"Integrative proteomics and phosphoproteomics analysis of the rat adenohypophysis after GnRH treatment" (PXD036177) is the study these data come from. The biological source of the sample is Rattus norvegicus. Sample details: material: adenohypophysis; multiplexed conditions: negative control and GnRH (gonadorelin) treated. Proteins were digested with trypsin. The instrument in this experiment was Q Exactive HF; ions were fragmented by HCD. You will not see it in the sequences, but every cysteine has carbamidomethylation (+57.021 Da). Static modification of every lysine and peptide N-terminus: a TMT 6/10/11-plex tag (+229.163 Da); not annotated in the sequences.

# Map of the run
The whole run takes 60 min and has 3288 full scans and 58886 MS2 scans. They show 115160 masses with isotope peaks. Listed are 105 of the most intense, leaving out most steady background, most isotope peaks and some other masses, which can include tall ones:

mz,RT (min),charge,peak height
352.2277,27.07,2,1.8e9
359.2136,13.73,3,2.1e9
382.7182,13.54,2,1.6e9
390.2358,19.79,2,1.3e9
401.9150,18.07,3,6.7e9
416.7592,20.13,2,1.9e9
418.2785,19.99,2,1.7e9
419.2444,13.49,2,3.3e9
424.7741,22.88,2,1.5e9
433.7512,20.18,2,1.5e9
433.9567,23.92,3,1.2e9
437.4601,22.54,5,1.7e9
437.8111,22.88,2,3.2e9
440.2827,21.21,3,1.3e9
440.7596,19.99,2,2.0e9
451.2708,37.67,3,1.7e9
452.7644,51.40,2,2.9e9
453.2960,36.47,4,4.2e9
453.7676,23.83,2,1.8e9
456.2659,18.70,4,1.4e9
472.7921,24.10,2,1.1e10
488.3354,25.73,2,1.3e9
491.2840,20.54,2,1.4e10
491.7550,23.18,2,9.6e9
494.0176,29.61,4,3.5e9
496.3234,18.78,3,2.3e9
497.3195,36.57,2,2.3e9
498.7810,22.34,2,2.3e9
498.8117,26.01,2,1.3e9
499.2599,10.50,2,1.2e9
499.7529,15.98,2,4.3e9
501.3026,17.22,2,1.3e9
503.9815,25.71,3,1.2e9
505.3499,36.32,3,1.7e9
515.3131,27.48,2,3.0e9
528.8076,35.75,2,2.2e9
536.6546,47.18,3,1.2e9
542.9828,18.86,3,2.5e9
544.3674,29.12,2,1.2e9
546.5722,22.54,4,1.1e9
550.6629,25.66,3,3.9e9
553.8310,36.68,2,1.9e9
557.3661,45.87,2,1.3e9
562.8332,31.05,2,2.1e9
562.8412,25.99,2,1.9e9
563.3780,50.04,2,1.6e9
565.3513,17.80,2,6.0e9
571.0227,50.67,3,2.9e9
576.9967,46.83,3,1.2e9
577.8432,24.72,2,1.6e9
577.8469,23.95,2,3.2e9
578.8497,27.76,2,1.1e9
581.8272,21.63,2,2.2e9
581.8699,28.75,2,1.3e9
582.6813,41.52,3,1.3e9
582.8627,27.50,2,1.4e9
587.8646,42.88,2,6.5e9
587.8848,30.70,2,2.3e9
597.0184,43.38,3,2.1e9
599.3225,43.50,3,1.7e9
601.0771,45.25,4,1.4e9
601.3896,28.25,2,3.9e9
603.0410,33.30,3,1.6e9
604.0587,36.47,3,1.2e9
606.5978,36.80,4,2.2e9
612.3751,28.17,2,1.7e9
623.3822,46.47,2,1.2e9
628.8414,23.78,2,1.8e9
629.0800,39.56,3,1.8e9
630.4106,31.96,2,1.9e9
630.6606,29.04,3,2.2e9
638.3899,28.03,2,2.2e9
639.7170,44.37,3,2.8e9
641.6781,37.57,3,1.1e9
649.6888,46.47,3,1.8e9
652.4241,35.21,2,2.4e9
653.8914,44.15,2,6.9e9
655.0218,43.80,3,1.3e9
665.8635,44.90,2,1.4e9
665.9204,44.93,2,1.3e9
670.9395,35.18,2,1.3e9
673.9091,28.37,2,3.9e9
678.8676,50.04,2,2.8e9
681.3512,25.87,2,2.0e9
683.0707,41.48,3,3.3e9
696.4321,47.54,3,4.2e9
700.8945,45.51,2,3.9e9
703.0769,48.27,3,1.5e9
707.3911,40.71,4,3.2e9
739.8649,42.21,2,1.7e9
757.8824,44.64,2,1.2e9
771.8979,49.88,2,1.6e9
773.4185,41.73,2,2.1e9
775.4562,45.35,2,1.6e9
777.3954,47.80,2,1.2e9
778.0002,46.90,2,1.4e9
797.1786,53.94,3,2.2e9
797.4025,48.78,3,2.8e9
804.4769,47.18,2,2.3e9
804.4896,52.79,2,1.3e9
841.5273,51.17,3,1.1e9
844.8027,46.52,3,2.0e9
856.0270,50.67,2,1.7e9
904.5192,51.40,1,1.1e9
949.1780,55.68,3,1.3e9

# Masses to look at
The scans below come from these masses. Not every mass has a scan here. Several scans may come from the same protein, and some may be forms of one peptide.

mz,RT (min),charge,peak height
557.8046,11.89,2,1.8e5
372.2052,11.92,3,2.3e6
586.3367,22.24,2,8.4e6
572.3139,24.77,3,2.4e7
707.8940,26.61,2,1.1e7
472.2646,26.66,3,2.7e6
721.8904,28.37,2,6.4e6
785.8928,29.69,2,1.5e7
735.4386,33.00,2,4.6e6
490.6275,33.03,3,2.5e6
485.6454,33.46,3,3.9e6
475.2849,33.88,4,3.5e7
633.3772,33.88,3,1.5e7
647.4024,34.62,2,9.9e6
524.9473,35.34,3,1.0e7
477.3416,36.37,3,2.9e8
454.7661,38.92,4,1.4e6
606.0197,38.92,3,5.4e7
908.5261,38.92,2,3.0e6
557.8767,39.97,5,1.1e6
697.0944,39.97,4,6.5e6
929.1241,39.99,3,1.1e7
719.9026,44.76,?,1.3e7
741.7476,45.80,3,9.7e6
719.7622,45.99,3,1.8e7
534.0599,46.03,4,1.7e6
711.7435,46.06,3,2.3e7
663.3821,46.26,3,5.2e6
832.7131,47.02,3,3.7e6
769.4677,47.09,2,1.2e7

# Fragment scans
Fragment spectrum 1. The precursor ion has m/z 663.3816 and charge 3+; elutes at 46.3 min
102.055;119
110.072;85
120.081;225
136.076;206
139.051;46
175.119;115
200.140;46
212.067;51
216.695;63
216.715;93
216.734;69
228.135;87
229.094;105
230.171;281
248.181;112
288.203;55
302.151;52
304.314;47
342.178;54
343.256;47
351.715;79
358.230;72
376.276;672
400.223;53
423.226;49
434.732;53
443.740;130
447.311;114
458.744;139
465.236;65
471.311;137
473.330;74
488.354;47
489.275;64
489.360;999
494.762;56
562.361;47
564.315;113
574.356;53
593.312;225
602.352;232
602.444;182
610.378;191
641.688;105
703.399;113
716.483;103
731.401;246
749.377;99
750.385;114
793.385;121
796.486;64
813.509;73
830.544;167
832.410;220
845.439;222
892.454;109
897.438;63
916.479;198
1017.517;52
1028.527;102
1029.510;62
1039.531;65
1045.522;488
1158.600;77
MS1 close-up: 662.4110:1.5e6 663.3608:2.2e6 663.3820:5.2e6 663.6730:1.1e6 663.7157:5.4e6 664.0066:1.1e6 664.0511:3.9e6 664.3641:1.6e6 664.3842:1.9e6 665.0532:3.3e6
Annotation: 376.276 y1 +K, 489.360 y2 +I, 602.444 y3 +I, 716.483 y4 +N, 358.230 b1 +Q, 471.311 b2 +I, 602.352 b3 +M, 731.401 b4 +E, 845.439 b5 +N, 916.479 b6 +A, 1045.522 b7 +E, 1158.600 b8 +I, 813.509 y5-NH3, 574.356 a3, 703.399 a4, 200.140 internal IN-CO, 228.135 internal IN, 229.094 internal NN, 342.178 internal INN, 102.055 imm. E, 230.171 whole tag
Call: QIMENAEINNIIK (prob. 99%)
From: DNA topoisomerase 2 (Top2b, A0A8I5Y7L4)

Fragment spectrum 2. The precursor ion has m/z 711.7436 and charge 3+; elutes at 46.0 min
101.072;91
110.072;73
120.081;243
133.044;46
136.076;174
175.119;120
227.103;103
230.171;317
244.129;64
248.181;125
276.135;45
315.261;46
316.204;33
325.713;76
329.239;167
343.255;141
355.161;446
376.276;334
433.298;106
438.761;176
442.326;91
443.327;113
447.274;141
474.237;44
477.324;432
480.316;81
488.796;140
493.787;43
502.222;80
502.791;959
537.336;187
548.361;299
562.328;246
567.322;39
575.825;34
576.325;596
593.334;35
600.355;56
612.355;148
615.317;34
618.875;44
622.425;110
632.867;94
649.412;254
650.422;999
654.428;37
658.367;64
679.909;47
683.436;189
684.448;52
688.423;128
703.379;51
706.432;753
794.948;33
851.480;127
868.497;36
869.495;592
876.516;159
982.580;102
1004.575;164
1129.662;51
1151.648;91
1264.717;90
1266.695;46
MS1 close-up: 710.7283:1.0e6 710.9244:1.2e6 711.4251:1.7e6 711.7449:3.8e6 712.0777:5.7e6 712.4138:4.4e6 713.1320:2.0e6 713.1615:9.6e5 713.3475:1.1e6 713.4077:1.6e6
Annotation: 376.276 y1 +K, 477.324 y2 +T, 548.361 y3 +A, 649.412 y4 +T, 706.432 y5 +G, 869.495 y6 +Y, 982.580 y7 +L, 343.255 b1 +L, 480.316 b2 +H, 537.336 b3 +G, 650.422 b4 +L, 325.713 b4++, 876.516 b6 +PE, 438.761 b6++, 1004.575 b7 +Q, 502.791 b7++, 1151.648 b8 +F, 576.325 b8++, 1264.717 b9 +L, 632.867 b9++, 316.204 y4-H2O++, 688.423 y5-H2O, 851.480 y6-H2O, 493.787 b7-H2O++, 567.322 b8-H2O++, 315.261 a1, 622.425 a4, 227.103 internal PE, 276.135 internal QF, 355.161 internal PEQ, 615.317 internal PEQFL, 101.072 imm. Q, 110.072 imm. H, 120.081 imm. F, 136.076 imm. Y, 230.171 whole tag
Call: LHGLPEQFLYGTATK (prob. 99%)
From: DNA topoisomerase 2 (Top2b, A0A8I5Y7L4)

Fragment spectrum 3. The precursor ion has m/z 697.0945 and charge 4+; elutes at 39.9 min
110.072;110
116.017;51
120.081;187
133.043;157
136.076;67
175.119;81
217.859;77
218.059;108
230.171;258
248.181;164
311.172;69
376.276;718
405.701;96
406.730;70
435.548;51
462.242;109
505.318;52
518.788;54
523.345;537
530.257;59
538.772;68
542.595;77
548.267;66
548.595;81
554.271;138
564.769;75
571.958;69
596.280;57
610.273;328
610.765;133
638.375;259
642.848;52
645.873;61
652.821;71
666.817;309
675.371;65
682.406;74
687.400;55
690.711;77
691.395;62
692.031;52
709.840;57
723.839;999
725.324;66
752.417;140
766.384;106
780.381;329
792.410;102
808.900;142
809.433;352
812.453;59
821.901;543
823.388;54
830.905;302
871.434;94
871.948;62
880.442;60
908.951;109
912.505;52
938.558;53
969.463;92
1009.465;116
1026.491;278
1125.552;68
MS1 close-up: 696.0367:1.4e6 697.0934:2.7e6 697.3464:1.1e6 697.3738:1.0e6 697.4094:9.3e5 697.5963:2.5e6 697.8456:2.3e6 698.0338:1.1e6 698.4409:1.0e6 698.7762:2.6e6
Annotation: 376.276 y1 +K, 523.345 y2 +F, 638.375 y3 +D, 752.417 y4 +N, 809.433 y5 +G, 969.463 y6 +C, 1026.491 y7 +G, 1125.552 y8 +V, 812.453 b5, 406.730 b5++, 530.257 b7++ +SC, 610.273 b8++ +C, 666.817 b9++ +I, 723.839 b10++ +N, 780.381 b11++ +I, 830.905 b12++ +T, 880.442 b13++ +V, 908.951 b14++ +G, 311.172 y3-NH3++, 792.410 y5-NH3, 1009.465 y7-NH3, 554.271 y8-H2O++, 821.901 b12-H2O++, 871.434 b13-H2O++, 218.059 internal GC, 120.081 imm. F, 133.043 imm. C(cam), 230.171 whole tag
Call: DRVPDSCCINITVGCGNDFK (prob. 99%)
From: CD63 antigen (Cd63, P28648)

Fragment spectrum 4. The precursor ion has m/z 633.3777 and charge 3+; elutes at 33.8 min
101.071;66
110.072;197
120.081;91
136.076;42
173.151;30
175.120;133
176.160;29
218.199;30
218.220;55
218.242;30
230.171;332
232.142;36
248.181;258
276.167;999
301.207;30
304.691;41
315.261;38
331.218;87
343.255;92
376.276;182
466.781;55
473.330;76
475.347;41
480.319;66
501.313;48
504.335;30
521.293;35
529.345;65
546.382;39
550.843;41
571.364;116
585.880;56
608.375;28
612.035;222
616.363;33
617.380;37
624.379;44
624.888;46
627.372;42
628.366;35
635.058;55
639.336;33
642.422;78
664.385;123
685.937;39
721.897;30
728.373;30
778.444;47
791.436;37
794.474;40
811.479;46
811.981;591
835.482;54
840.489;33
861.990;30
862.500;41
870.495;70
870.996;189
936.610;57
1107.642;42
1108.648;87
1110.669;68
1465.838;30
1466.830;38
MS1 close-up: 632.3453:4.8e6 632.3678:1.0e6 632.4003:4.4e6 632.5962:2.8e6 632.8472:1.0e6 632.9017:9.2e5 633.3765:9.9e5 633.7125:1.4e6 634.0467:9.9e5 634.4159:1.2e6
Annotation: 175.120 y1 +R, 276.167 y2 +T, 728.373 y6, 664.385 y9++ +KEI, 721.897 y10++ +D, 778.444 y11++ +I, 343.255 b1 +L, 571.364 b3 +ID, 529.345 b5++ +KE, 585.880 b6++ +I, 642.422 b7++ +I, 685.937 b8++ +S, 811.981 b10++ +HD, 862.500 b11++ +T, 315.261 a1, 627.372 prec-H2O+++, 110.072 imm. H, 230.171 whole tag
Call: LIDKEIISHDTR (prob. 99%)
From: NADH-cytochrome b5 reductase 3 (Cyb5r3, P20070)

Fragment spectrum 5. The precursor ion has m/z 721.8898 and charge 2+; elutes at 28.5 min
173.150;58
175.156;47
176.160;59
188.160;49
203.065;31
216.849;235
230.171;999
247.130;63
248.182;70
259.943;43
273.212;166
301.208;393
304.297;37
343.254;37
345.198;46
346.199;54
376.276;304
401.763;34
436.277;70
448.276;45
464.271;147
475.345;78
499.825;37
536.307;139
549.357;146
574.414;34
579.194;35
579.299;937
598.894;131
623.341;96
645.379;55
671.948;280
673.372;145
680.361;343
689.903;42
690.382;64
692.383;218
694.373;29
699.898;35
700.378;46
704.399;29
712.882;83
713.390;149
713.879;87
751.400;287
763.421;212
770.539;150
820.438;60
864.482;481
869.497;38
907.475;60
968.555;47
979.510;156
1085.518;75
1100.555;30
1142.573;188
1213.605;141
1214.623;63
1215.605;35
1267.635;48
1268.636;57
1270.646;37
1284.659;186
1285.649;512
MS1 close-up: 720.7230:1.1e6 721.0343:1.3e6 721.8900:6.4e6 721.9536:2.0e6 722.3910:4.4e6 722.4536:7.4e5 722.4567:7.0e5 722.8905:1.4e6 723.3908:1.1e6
Annotation: 376.276 y1 +K, 536.307 y2 +C, 623.341 y3 +S, 680.361 y4 +G, 751.400 y5 +A, 864.482 y6 +L, 979.510 y7 +D, 1142.573 y8 +Y, 301.208 b1 +A, 464.271 b2 +Y, 579.299 b3 +D, 692.383 b4 +L, 763.421 b5 +A, 820.438 b6 +G, 907.475 b7 +S, 273.212 a1, 436.277 a2, 712.882 prec-H2O++, 230.171 whole tag
Call: AYDLAGSCK (prob. 99%)
From: DNA topoisomerase 2 (Top2b, A0A8I5Y7L4)

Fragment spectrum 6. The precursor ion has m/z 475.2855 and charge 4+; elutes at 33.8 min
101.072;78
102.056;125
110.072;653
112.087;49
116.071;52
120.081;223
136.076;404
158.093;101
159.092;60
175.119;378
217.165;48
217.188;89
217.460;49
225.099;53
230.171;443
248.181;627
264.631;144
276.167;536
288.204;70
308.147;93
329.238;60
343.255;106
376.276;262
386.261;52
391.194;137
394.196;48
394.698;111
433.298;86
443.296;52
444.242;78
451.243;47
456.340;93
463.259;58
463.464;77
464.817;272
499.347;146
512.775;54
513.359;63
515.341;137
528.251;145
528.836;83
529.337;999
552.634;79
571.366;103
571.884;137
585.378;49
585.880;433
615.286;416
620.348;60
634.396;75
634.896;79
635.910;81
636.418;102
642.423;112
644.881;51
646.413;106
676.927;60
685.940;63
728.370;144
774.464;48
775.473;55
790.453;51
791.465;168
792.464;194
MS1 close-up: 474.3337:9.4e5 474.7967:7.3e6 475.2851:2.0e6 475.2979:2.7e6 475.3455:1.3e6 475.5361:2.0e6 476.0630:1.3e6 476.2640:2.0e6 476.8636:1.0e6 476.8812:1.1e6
Same neutral mass as scan 4, at another charge and at about the same time. Recurring here: that scan's b3, b5++, b6++, b7++, b8++, y1, y2 and y6.
Annotation: 175.119 y1 +R, 276.167 y2 +T, 391.194 y3 +D, 528.251 y4 +H, 264.631 y4++, 615.286 y5 +S, 308.147 y5++, 728.370 y6 +I, 343.255 b1 +L, 456.340 b2 +I, 571.366 b3 +D, 464.817 b4++ +K, 529.337 b5++ +E, 585.880 b6++ +I, 642.423 b7++ +I, 685.940 b8++ +S, 158.093 y1-NH3, 676.927 b8-H2O++, 225.099 internal SH, 102.056 imm. E, 110.072 imm. H, 112.087 imm. R-NH3, 230.171 whole tag
Call: LIDKEIISHDTR (prob. 99%)
From: NADH-cytochrome b5 reductase 3 (Cyb5r3, P20070)

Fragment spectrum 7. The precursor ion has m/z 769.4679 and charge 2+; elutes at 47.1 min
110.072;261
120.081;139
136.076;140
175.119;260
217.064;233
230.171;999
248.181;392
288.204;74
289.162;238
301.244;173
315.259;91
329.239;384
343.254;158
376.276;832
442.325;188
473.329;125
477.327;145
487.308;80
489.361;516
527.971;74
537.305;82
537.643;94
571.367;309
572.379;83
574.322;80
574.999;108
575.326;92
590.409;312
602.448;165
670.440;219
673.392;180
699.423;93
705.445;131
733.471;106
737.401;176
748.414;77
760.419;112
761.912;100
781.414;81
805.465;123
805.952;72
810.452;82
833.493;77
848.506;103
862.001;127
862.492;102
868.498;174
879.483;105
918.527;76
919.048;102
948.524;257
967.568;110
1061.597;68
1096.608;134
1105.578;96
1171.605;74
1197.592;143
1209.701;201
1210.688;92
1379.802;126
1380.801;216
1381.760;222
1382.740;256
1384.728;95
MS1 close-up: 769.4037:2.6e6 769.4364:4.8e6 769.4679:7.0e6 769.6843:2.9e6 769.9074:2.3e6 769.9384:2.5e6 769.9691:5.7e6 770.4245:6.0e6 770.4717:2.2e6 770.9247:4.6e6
Annotation: 376.276 y1 +K, 477.327 y2 +T, 590.409 y3 +L, 705.445 y4 +D, 868.498 y5 +Y, 967.568 y6 +V, 1096.608 y7 +E, 1209.701 y8 +I, 329.239 b1 +V, 442.325 b2 +I, 571.367 b3 +E, 670.440 b4 +V, 833.493 b5 +Y, 948.524 b6 +D, 1061.597 b7 +L, 301.244 a1, 136.076 imm. Y, 230.171 whole tag
Call: VIEVYDLTK (prob. 99%)
From: Phagosome assembly factor 1 (Phaf1, O08654)

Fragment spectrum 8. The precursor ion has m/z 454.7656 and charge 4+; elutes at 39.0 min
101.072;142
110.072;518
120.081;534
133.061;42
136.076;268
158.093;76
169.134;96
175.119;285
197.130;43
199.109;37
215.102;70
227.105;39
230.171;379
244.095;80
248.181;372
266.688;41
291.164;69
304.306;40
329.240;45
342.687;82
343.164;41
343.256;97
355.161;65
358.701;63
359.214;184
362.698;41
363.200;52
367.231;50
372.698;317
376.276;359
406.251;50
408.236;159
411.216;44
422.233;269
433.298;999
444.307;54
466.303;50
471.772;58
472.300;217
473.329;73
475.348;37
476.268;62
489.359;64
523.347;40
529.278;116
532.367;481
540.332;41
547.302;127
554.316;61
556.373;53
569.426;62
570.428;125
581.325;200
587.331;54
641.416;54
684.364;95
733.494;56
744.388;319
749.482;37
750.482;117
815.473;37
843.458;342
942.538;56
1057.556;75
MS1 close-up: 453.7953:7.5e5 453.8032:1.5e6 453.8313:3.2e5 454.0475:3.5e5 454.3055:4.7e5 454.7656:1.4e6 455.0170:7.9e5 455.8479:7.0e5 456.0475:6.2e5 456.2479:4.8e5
Annotation: 376.276 y1 +K, 433.298 y2 +G, 532.367 y3 +V, 266.688 y3++, 367.231 b1 +H, 466.303 b2 +V, 581.325 b3 +D, 291.164 b3++, 744.388 b4 +Y, 372.698 b4++, 843.458 b5 +V, 422.233 b5++, 942.538 b6 +V, 471.772 b6++, 1057.556 b7 +D, 529.278 b7++, 215.102 internal VD, 244.095 internal DQ, 343.164 internal VDQ, 101.072 imm. Q, 110.072 imm. H, 136.076 imm. Y, 230.171 whole tag
Call: HVDYVVDQVVGK (prob. 99%)
From: DNA topoisomerase 2 (Top2b, A0A8I5Y7L4)

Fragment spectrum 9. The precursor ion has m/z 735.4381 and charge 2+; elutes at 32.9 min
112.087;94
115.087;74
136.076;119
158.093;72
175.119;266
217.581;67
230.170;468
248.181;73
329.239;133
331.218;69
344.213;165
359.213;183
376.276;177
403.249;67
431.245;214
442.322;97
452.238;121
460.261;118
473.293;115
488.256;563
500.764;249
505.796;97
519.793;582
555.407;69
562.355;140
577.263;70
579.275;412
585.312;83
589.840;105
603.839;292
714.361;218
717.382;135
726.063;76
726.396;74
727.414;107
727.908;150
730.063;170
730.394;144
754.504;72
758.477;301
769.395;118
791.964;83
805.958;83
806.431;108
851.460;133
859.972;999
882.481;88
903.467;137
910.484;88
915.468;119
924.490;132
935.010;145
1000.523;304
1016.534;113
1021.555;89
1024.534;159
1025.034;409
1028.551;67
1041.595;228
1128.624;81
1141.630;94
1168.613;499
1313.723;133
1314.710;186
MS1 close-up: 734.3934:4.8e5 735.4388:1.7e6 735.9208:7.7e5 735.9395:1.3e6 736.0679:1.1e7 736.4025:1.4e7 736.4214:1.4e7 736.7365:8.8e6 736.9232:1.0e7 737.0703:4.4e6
Annotation: 175.119 y1 +R, 915.468 y9, 1028.551 y10 +L, 1141.630 y11 +L, 329.239 b1 +V, 442.322 b2 +L, 555.407 b3 +L, 754.504 b6 +AGA, 158.093 y1-NH3, 769.395 y7-H2O, 112.087 imm. R-NH3, 230.170 whole tag
Call: VLLAGAPQTSQR (prob. 90%)
From: protein-lysine 6-oxidase (Loxl1, A6J500)
Probably mixed in: NSPGEPVWK/2 at m/z 736.42, with 376.276 y1, 431.245 b2, 562.355 y2, 714.361 b5, 758.477 y4, 910.484 b7, 1041.595 y7, 1128.624 y8

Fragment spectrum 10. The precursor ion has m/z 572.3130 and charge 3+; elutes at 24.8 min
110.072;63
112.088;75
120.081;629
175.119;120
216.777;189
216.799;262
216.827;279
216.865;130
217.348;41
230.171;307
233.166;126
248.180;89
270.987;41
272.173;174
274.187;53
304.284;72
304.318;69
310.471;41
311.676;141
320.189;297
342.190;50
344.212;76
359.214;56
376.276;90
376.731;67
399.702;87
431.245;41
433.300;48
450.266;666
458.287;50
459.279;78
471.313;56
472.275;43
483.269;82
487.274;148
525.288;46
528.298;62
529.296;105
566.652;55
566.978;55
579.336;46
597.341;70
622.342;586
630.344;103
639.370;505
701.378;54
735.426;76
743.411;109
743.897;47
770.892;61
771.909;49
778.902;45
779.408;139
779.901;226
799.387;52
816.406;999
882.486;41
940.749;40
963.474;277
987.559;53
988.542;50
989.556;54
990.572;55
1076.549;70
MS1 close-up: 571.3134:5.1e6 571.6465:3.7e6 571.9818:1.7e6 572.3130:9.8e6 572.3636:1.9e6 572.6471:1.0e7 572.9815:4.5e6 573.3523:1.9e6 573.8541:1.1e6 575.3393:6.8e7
Annotation: 175.119 y1 +R, 272.173 y2 +P, 639.370 y5 +PNR, 320.189 y5++, 376.731 y6++ +L, 450.266 y7++ +F, 622.342 y11++, 344.212 b1 +N, 472.275 b2 +Q, 529.296 b3 +G, 630.344 b4 +T, 701.378 b5 +A, 816.406 b6 +D, 963.474 b7 +F, 1076.549 b8 +L, 525.288 y4-NH3, 311.676 y5-NH3++, 735.426 y6-NH3, 882.486 y7-NH3, 799.387 b6-NH3, 112.088 imm. R-NH3, 120.081 imm. F, 230.171 whole tag
Call: NQGTADFLPNRPR (prob. 99%)
From: protein-lysine 6-oxidase (Loxl1, A6J500)

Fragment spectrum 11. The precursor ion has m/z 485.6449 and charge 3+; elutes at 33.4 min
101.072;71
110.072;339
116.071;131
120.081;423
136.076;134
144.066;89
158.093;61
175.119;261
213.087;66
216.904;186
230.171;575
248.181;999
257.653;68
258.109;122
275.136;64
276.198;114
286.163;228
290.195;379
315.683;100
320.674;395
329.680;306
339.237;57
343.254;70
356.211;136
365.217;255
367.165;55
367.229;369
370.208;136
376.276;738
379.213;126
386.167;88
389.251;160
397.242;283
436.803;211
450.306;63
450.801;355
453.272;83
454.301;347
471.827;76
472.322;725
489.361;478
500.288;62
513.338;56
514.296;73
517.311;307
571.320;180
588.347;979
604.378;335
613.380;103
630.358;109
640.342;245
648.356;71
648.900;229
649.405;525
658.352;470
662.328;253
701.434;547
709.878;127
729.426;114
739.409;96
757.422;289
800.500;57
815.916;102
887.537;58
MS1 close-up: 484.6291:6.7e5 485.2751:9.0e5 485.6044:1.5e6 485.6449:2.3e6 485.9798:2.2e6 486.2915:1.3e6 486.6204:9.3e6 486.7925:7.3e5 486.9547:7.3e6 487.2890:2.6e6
Annotation: 376.276 y1 +K, 489.361 y2 +L, 367.229 b1 +H, 514.296 b2 +F, 257.653 b2++, 339.237 a1, 110.072 imm. H, 120.081 imm. F, 230.171 whole tag
Call: HFELPILK (prob. 90%)
From: RAD54 like (Rad54l, F7EM66)
Probably mixed in: HFGSVIAQTIR/3 at m/z 486.62, with 175.119 y1, 389.251 y3, 517.311 y4, 571.320 b3, 588.347 y5, 658.352 b4, 701.434 y6, 757.422 b5, 800.500 y7, 887.537 y8

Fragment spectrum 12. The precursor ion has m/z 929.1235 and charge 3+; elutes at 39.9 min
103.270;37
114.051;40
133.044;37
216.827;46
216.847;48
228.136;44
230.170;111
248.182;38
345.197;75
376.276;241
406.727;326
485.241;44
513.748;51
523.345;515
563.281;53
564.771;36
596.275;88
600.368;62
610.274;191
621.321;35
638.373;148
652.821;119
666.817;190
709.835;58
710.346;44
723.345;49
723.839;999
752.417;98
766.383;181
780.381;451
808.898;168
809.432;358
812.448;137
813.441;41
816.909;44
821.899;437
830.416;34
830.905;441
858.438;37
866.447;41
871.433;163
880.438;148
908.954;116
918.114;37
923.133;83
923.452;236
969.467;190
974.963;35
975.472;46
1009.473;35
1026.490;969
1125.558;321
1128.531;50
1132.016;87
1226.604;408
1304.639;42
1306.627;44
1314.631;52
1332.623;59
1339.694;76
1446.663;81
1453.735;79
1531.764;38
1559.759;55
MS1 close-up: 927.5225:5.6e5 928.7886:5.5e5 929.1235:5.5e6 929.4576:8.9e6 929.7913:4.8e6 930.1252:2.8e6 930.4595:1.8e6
The same neutral mass as scan 3, at another charge and at about the same time. The peaks in common include scan 3's y1, y2, y3, y4, y5, y6, y7 and y8.
Annotation: 376.276 y1 +K, 523.345 y2 +F, 638.373 y3 +D, 752.417 y4 +N, 809.432 y5 +G, 969.467 y6 +C, 485.241 y6++, 1026.490 y7 +G, 513.748 y7++, 1125.558 y8 +V, 563.281 y8++, 1226.604 y9 +T, 1339.694 y10 +I, 1453.735 y11 +N, 345.197 b1 +D, 600.368 b3 +RV, 812.448 b5 +PD, 406.727 b5++, 610.274 b8++ +SCC, 1332.623 b9 +I, 666.817 b9++, 1446.663 b10 +N, 723.839 b10++, 1559.759 b11 +I, 780.381 b11++, 830.905 b12++ +T, 880.438 b13++ +V, 908.954 b14++ +G, 1132.016 b18++, 821.899 b12-H2O++, 871.433 b13-H2O++, 1304.639 a9, 1531.764 a11, 923.452 prec-NH3+++, 228.136 internal IN, 133.044 imm. C(cam), 230.170 whole tag
Call: DRVPDSCCINITVGCGNDFK (prob. 99%)
From: CD63 antigen (Cd63, P28648)

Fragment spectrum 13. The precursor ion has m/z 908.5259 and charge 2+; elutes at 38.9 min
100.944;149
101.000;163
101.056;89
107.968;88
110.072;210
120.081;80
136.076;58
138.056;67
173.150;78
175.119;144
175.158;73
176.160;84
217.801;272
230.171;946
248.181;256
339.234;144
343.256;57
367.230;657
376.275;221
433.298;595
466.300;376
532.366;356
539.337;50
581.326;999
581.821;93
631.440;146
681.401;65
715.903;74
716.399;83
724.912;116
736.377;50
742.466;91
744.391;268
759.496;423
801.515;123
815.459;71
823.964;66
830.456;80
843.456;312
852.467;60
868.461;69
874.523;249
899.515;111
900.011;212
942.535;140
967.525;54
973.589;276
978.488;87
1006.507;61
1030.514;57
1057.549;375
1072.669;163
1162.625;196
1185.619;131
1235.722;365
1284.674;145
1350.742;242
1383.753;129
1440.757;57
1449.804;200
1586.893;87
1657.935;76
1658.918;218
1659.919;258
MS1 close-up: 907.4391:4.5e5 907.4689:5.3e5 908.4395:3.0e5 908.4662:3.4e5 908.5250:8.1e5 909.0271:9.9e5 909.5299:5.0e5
The same neutral mass as scan 8, at another charge and at about the same time. Recurring here: that scan's b3, b4, b5, b6, b7, y1, y2 and y3.
Annotation: 376.275 y1 +K, 433.298 y2 +G, 532.366 y3 +V, 631.440 y4 +V, 759.496 y5 +Q, 874.523 y6 +D, 973.589 y7 +V, 1072.669 y8 +V, 1235.722 y9 +Y, 1350.742 y10 +D, 1449.804 y11 +V, 367.230 b1 +H, 466.300 b2 +V, 581.326 b3 +D, 744.391 b4 +Y, 843.456 b5 +V, 942.535 b6 +V, 1057.549 b7 +D, 1185.619 b8 +Q, 1284.674 b9 +V, 1383.753 b10 +V, 1440.757 b11 +G, 742.466 y5-NH3, 716.399 y11-H2O++, 339.234 a1, 815.459 a5, 899.515 prec-H2O++, 900.011 prec-NH3++, 110.072 imm. H, 136.076 imm. Y, 230.171 whole tag
Call: HVDYVVDQVVGK (prob. 99%)
From: DNA topoisomerase 2 (Top2b, A0A8I5Y7L4)

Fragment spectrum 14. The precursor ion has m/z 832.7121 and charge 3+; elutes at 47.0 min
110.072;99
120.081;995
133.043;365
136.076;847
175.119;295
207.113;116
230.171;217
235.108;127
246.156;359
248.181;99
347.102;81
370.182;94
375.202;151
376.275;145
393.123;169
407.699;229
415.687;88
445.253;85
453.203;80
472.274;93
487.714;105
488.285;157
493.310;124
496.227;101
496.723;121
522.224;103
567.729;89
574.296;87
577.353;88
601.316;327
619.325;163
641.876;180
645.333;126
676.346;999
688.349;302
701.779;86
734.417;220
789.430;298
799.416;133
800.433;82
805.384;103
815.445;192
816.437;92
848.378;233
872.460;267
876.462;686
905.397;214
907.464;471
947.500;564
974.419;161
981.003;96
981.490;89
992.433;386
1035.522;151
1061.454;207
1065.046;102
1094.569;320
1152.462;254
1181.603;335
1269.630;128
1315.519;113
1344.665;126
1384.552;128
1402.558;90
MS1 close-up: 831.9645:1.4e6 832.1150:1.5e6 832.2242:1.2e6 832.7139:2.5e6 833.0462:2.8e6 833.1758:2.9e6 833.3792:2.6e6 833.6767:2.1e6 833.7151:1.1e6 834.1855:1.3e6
Annotation: 175.119 y1 +R, 246.156 y2 +A, 375.202 y3 +E, 488.285 y4 +L, 619.325 y5 +M, 676.346 y6 +G, 789.430 y7 +L, 876.462 y8 +S, 947.500 y9 +A, 1094.569 y10 +F, 1181.603 y11 +S, 1344.665 y12 +Y, 472.274 b2 +NQ, 601.316 b3 +E, 688.349 b4 +S, 848.378 b5 +C, 905.397 b6 +G, 992.433 b7 +S, 1152.462 b8 +C, 1315.519 b9 +Y, 1402.558 b10 +S, 974.419 b7-H2O, 1384.552 b10-H2O, 207.113 internal SF-CO, 235.108 internal SF, 120.081 imm. F, 133.043 imm. C(cam), 136.076 imm. Y, 230.171 whole tag
Call: NQESCGSCYSFASLGMLEAR (prob. 99%)
From: Dipeptidyl peptidase 1 (Ctsc, P80067)

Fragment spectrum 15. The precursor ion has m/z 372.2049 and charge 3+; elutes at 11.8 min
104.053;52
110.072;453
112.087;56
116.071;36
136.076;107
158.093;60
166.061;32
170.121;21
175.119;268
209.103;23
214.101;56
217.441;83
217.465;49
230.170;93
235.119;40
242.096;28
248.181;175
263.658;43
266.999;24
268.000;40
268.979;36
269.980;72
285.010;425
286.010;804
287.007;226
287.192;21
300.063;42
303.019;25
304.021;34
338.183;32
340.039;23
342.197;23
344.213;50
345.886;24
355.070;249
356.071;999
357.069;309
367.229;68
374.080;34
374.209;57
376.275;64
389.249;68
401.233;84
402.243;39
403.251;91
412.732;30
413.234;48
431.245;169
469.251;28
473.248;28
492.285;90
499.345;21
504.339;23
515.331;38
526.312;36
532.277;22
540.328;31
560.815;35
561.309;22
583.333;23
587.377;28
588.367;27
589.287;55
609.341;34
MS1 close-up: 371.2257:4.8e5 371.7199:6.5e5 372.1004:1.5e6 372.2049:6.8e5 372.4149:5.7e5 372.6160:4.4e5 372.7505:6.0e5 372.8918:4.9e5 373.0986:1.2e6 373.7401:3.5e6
Annotation: 175.119 y1 +R, 389.249 y3 +LT, 526.312 y4 +H, 263.658 y4++, 583.333 y5 +G, 287.192 b1 +G, 401.233 b2 +N, 532.277 b3 +M, 158.093 y1-NH3, 104.053 imm. M, 110.072 imm. H, 112.087 imm. R-NH3, 230.170 whole tag
Call: GNMGHLTR (prob. 99%)
From: Protein phosphatase 6, regulatory subunit 2 (Ppp6r2, A0A0G2JV49)

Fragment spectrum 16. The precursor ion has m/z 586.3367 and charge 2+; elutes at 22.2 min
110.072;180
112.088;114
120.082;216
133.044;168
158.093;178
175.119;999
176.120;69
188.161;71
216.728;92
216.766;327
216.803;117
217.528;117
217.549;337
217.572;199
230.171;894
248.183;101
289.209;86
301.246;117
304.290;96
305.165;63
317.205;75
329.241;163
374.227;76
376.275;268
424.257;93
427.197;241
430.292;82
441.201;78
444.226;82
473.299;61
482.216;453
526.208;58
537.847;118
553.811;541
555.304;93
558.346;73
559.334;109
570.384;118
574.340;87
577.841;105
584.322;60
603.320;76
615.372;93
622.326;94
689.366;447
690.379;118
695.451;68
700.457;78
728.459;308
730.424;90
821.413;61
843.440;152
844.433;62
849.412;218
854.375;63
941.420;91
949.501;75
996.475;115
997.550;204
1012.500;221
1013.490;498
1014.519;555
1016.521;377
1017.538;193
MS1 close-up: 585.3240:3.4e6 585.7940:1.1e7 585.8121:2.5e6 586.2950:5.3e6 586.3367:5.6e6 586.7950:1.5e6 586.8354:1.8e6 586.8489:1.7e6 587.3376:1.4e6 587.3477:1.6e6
Annotation: 175.119 y1 +R, 444.226 y4 +PGD, 843.440 y8, 329.241 b1 +V, 430.292 b2 +T, 558.346 b3 +Q, 615.372 b4 +G, 728.459 b5 +L, 997.550 b8 +PGD, 158.093 y1-NH3, 427.197 y4-NH3, 301.246 a1, 700.457 a5, 112.088 imm. R-NH3, 230.171 whole tag
Call: VTQGLPGDR (prob. 98%)
From: Epithelial discoidin domain-containing receptor 1 (Ddr1, Q63474)

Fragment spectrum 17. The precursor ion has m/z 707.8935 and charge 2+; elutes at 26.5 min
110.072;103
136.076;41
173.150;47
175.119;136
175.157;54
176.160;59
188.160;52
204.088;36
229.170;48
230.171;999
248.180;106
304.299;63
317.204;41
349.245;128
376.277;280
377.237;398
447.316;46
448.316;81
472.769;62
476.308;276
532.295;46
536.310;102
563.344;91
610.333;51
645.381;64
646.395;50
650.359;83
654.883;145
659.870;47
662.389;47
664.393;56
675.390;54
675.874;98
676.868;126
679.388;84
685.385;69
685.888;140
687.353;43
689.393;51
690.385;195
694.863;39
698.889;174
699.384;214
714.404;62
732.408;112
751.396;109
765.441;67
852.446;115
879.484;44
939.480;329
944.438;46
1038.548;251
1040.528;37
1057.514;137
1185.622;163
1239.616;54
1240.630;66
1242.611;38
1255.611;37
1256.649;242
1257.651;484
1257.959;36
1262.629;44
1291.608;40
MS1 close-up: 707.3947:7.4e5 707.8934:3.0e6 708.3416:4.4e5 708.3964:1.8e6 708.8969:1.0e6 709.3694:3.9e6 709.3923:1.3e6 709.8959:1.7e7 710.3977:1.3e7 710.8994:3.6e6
Annotation: 376.277 y1 +K, 536.310 y2 +C, 650.359 y3 +N, 751.396 y4 +T, 852.446 y5 +T, 939.480 y6 +S, 1038.548 y7 +V, 377.237 b1 +F, 476.308 b2 +V, 563.344 b3 +S, 664.393 b4 +T, 765.441 b5 +T, 879.484 b6 +N, 349.245 a1, 448.316 a2, 698.889 prec-H2O++, 699.384 prec-NH3++, 230.171 whole tag
Call: FVSTTNCK (prob. 99%)
From: protein-lysine 6-oxidase (Loxl1, A6J500)

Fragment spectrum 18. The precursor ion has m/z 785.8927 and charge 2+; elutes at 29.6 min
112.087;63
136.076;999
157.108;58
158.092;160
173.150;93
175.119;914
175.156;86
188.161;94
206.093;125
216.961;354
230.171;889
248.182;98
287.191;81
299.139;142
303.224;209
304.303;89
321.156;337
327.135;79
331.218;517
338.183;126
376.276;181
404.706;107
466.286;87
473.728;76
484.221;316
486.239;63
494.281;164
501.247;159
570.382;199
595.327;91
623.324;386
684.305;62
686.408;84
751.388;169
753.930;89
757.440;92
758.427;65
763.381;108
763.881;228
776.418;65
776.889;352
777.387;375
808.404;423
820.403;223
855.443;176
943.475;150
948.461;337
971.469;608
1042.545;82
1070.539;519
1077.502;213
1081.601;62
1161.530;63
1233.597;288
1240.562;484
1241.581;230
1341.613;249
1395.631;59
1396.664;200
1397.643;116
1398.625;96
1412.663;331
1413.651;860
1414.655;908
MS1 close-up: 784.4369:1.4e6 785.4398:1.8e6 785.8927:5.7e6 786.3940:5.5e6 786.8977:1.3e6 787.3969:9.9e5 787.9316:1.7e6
Annotation: 175.119 y1 +R, 338.183 y2 +Y, 501.247 y3 +Y, 763.381 y5 +YV, 820.403 y6 +G, 948.461 y7 +Q, 1077.502 y8 +E, 1240.562 y9 +Y, 331.218 b1 +T, 494.281 b2 +Y, 623.324 b3 +E, 751.388 b4 +Q, 808.404 b5 +G, 971.469 b6 +Y, 1070.539 b7 +V, 1233.597 b8 +Y, 1396.664 b9 +Y, 157.108 y1-H2O, 158.092 y1-NH3, 321.156 y2-NH3, 484.221 y3-NH3, 303.224 a1, 466.286 a2, 595.327 a3, 943.475 a6, 1042.545 a7, 776.889 prec-H2O++, 777.387 prec-NH3++, 299.139 internal YY-CO, 327.135 internal YY, 112.087 imm. R-NH3, 136.076 imm. Y, 230.171 whole tag
Call: TYEQGYVYYR (prob. 99%)
From: protein-lysine 6-oxidase (Loxl1, A6J500)

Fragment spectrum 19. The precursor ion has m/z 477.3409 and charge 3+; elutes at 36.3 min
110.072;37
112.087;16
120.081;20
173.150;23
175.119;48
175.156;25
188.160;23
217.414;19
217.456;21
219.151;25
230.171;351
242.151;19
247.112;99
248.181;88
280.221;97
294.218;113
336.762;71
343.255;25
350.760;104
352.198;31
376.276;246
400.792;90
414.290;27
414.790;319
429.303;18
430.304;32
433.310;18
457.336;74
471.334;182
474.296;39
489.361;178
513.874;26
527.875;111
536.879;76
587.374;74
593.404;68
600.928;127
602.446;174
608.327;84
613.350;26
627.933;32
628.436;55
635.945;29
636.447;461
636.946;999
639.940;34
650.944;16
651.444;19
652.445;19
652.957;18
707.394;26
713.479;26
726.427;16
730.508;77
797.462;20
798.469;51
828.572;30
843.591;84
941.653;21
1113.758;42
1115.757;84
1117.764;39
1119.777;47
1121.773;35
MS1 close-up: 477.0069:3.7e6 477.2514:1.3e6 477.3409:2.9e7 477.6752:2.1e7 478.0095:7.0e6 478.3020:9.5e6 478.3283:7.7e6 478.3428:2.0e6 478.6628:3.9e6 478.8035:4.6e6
Annotation: 376.276 y1 +K, 489.361 y2 +L, 602.446 y3 +L, 414.290 b2 +AL, 828.572 b4 +KG, 414.790 b4++, 941.653 b5 +L, 471.334 b5++, 527.875 b6++ +L, 230.171 whole tag
Call: ALKGLLK (prob. 40%); KLAVAIK (prob. 20%); LGAKIIK (prob. 5%)
More than one sequence is compatible with the scan.

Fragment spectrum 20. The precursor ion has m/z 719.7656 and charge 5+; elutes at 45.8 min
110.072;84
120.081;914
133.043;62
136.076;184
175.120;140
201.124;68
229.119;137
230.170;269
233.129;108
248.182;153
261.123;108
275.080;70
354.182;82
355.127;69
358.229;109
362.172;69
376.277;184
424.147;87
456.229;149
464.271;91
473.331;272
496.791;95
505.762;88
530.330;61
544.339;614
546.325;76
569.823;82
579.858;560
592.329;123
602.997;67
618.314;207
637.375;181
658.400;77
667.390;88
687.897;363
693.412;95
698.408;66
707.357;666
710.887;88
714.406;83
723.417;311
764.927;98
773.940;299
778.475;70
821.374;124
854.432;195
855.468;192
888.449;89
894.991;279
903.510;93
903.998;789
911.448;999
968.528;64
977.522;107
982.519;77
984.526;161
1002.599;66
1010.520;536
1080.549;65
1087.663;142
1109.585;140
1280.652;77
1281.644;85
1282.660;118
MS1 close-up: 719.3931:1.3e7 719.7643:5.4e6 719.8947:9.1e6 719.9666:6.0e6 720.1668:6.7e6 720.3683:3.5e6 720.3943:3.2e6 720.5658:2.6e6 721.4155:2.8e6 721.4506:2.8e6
Annotation: 376.277 y1 +K, 473.331 y2 +P, 1087.663 y5 +PCK, 544.339 y5++, 579.858 y6++ +A, 637.375 y7++ +D, 687.897 y8++ +T, 723.417 y9++ +A, 773.940 y10++ +T, 855.468 y11++ +Y, 903.998 y12++ +P, 602.997 y12+++, 977.522 y13++ +F, 464.271 b2 +YA, 592.329 b3 +Q, 707.357 b4 +D, 854.432 b5 +F, 911.448 b6 +G, 1010.520 b7 +V, 1109.585 b8 +V, 714.406 y9-H2O++, 764.927 y10-H2O++, 894.991 y12-H2O++, 968.528 y13-H2O++, 982.519 a7, 201.124 internal VE-CO, 229.119 internal VE, 233.129 internal PY-CO, 261.123 internal PY, 275.080 internal NC, 362.172 internal PYT, 120.081 imm. F, 133.043 imm. C(cam), 136.076 imm. Y, 230.170 whole tag
Call: YAQDFGVVEENCFPYTATDAPCKPK (prob. 99%)
From: Dipeptidyl peptidase 1 (Ctsc, P80067)

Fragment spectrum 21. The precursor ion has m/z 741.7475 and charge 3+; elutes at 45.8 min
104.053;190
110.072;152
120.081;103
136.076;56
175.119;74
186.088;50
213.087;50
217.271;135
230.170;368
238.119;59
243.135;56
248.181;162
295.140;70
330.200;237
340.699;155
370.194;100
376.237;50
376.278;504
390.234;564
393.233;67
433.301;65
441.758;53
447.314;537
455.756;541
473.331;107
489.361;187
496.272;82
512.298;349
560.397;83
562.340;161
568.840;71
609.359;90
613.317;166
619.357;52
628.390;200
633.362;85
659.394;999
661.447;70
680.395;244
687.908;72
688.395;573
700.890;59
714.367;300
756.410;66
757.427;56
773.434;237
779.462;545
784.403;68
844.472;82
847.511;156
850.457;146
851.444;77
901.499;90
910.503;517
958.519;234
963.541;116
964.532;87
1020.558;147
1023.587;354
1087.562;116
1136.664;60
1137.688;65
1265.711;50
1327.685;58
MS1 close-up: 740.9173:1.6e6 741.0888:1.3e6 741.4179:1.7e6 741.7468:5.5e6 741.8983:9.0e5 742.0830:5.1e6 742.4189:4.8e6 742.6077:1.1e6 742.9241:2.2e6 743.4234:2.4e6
Annotation: 376.278 y1 +K, 447.314 y2 +A, 562.340 y3 +D, 659.394 y4 +P, 330.200 y4++, 773.434 y5 +N, 844.472 y6 +A, 901.499 y7 +G, 958.519 y8 +G, 1087.562 y9 +E, 496.272 b2 +HE, 609.359 b3 +I, 680.395 b4 +A, 340.699 b4++, 779.462 b5 +V, 390.234 b5++, 910.503 b6 +M, 455.756 b6++, 1023.587 b7 +L, 512.298 b7++, 1136.664 b8 +L, 568.840 b8++, 1265.711 b9 +E, 633.362 b9++, 756.410 y5-NH3, 714.367 y12-NH3++, 186.088 internal AN, 213.087 internal PD, 243.135 internal EI, 104.053 imm. M, 110.072 imm. H, 230.170 whole tag
Call: HEIAVMLLEGGANPDAK (prob. 99%)
From: 26S proteasome non-ATPase regulatory subunit 10 (Psmd10, Q9Z2X3)

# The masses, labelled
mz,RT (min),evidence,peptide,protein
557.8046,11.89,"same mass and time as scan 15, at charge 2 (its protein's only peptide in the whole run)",GNMGHLTR,Ppp6r2 (rests on one peptide)
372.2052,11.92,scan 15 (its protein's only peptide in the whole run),GNMGHLTR,Ppp6r2 (rests on one peptide)
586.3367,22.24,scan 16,VTQGLPGDR,Ddr1
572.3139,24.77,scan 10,NQGTADFLPNRPR,Loxl1
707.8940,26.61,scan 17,FVSTTNCK,Loxl1
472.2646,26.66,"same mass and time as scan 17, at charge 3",FVSTTNCK,Loxl1
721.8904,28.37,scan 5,AYDLAGSCK,Top2b
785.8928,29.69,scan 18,TYEQGYVYYR,Loxl1
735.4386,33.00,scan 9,VLLAGAPQTSQR,Loxl1
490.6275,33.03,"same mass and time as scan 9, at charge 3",VLLAGAPQTSQR,Loxl1
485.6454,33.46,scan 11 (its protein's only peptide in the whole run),HFELPILK,Rad54l (rests on one peptide)
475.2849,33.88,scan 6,LIDKEIISHDTR,Cyb5r3
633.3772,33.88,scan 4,LIDKEIISHDTR,Cyb5r3
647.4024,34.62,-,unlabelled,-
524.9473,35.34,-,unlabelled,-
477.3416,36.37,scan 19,ALKGLLK (only a guess),-
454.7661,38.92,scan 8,HVDYVVDQVVGK,Top2b
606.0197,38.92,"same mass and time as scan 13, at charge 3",HVDYVVDQVVGK,Top2b
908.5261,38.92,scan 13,HVDYVVDQVVGK,Top2b
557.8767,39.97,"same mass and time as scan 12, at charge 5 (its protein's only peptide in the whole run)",DRVPDSCCINITVGCGNDFK,Cd63 (rests on one peptide)
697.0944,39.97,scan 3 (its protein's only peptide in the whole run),DRVPDSCCINITVGCGNDFK,Cd63 (rests on one peptide)
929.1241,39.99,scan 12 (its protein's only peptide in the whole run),DRVPDSCCINITVGCGNDFK,Cd63 (rests on one peptide)
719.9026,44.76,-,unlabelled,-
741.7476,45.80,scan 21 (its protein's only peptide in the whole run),HEIAVMLLEGGANPDAK,Psmd10 (rests on one peptide)
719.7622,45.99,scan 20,YAQDFGVVEENCFPYTATDAPCKPK,Ctsc
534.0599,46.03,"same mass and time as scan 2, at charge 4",LHGLPEQFLYGTATK,Top2b
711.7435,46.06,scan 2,LHGLPEQFLYGTATK,Top2b
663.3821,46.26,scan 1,QIMENAEINNIIK,Top2b
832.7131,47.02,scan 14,NQESCGSCYSFASLGMLEAR,Ctsc
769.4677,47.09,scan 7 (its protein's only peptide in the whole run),VIEVYDLTK,Phaf1 (rests on one peptide)

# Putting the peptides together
- Scans 1, 2, 5, 8 and 13: 4 peptides of DNA topoisomerase 2 (Top2b, A0A8I5Y7L4). These scans cover residues 252-260, 334-345, 509-521 and 686-700 of its 1614 residues.
- Scans 9, 10, 17 and 18: 4 peptides of protein-lysine 6-oxidase (Loxl1, A6J500). These scans cover residues 113-124, 236-245, 500-512 and 632-639 of its 643 residues.
- Scans 14 and 20: 2 peptides of Dipeptidyl peptidase 1 (Ctsc, P80067). These scans cover residues 250-269 and 309-333 of its 462 residues.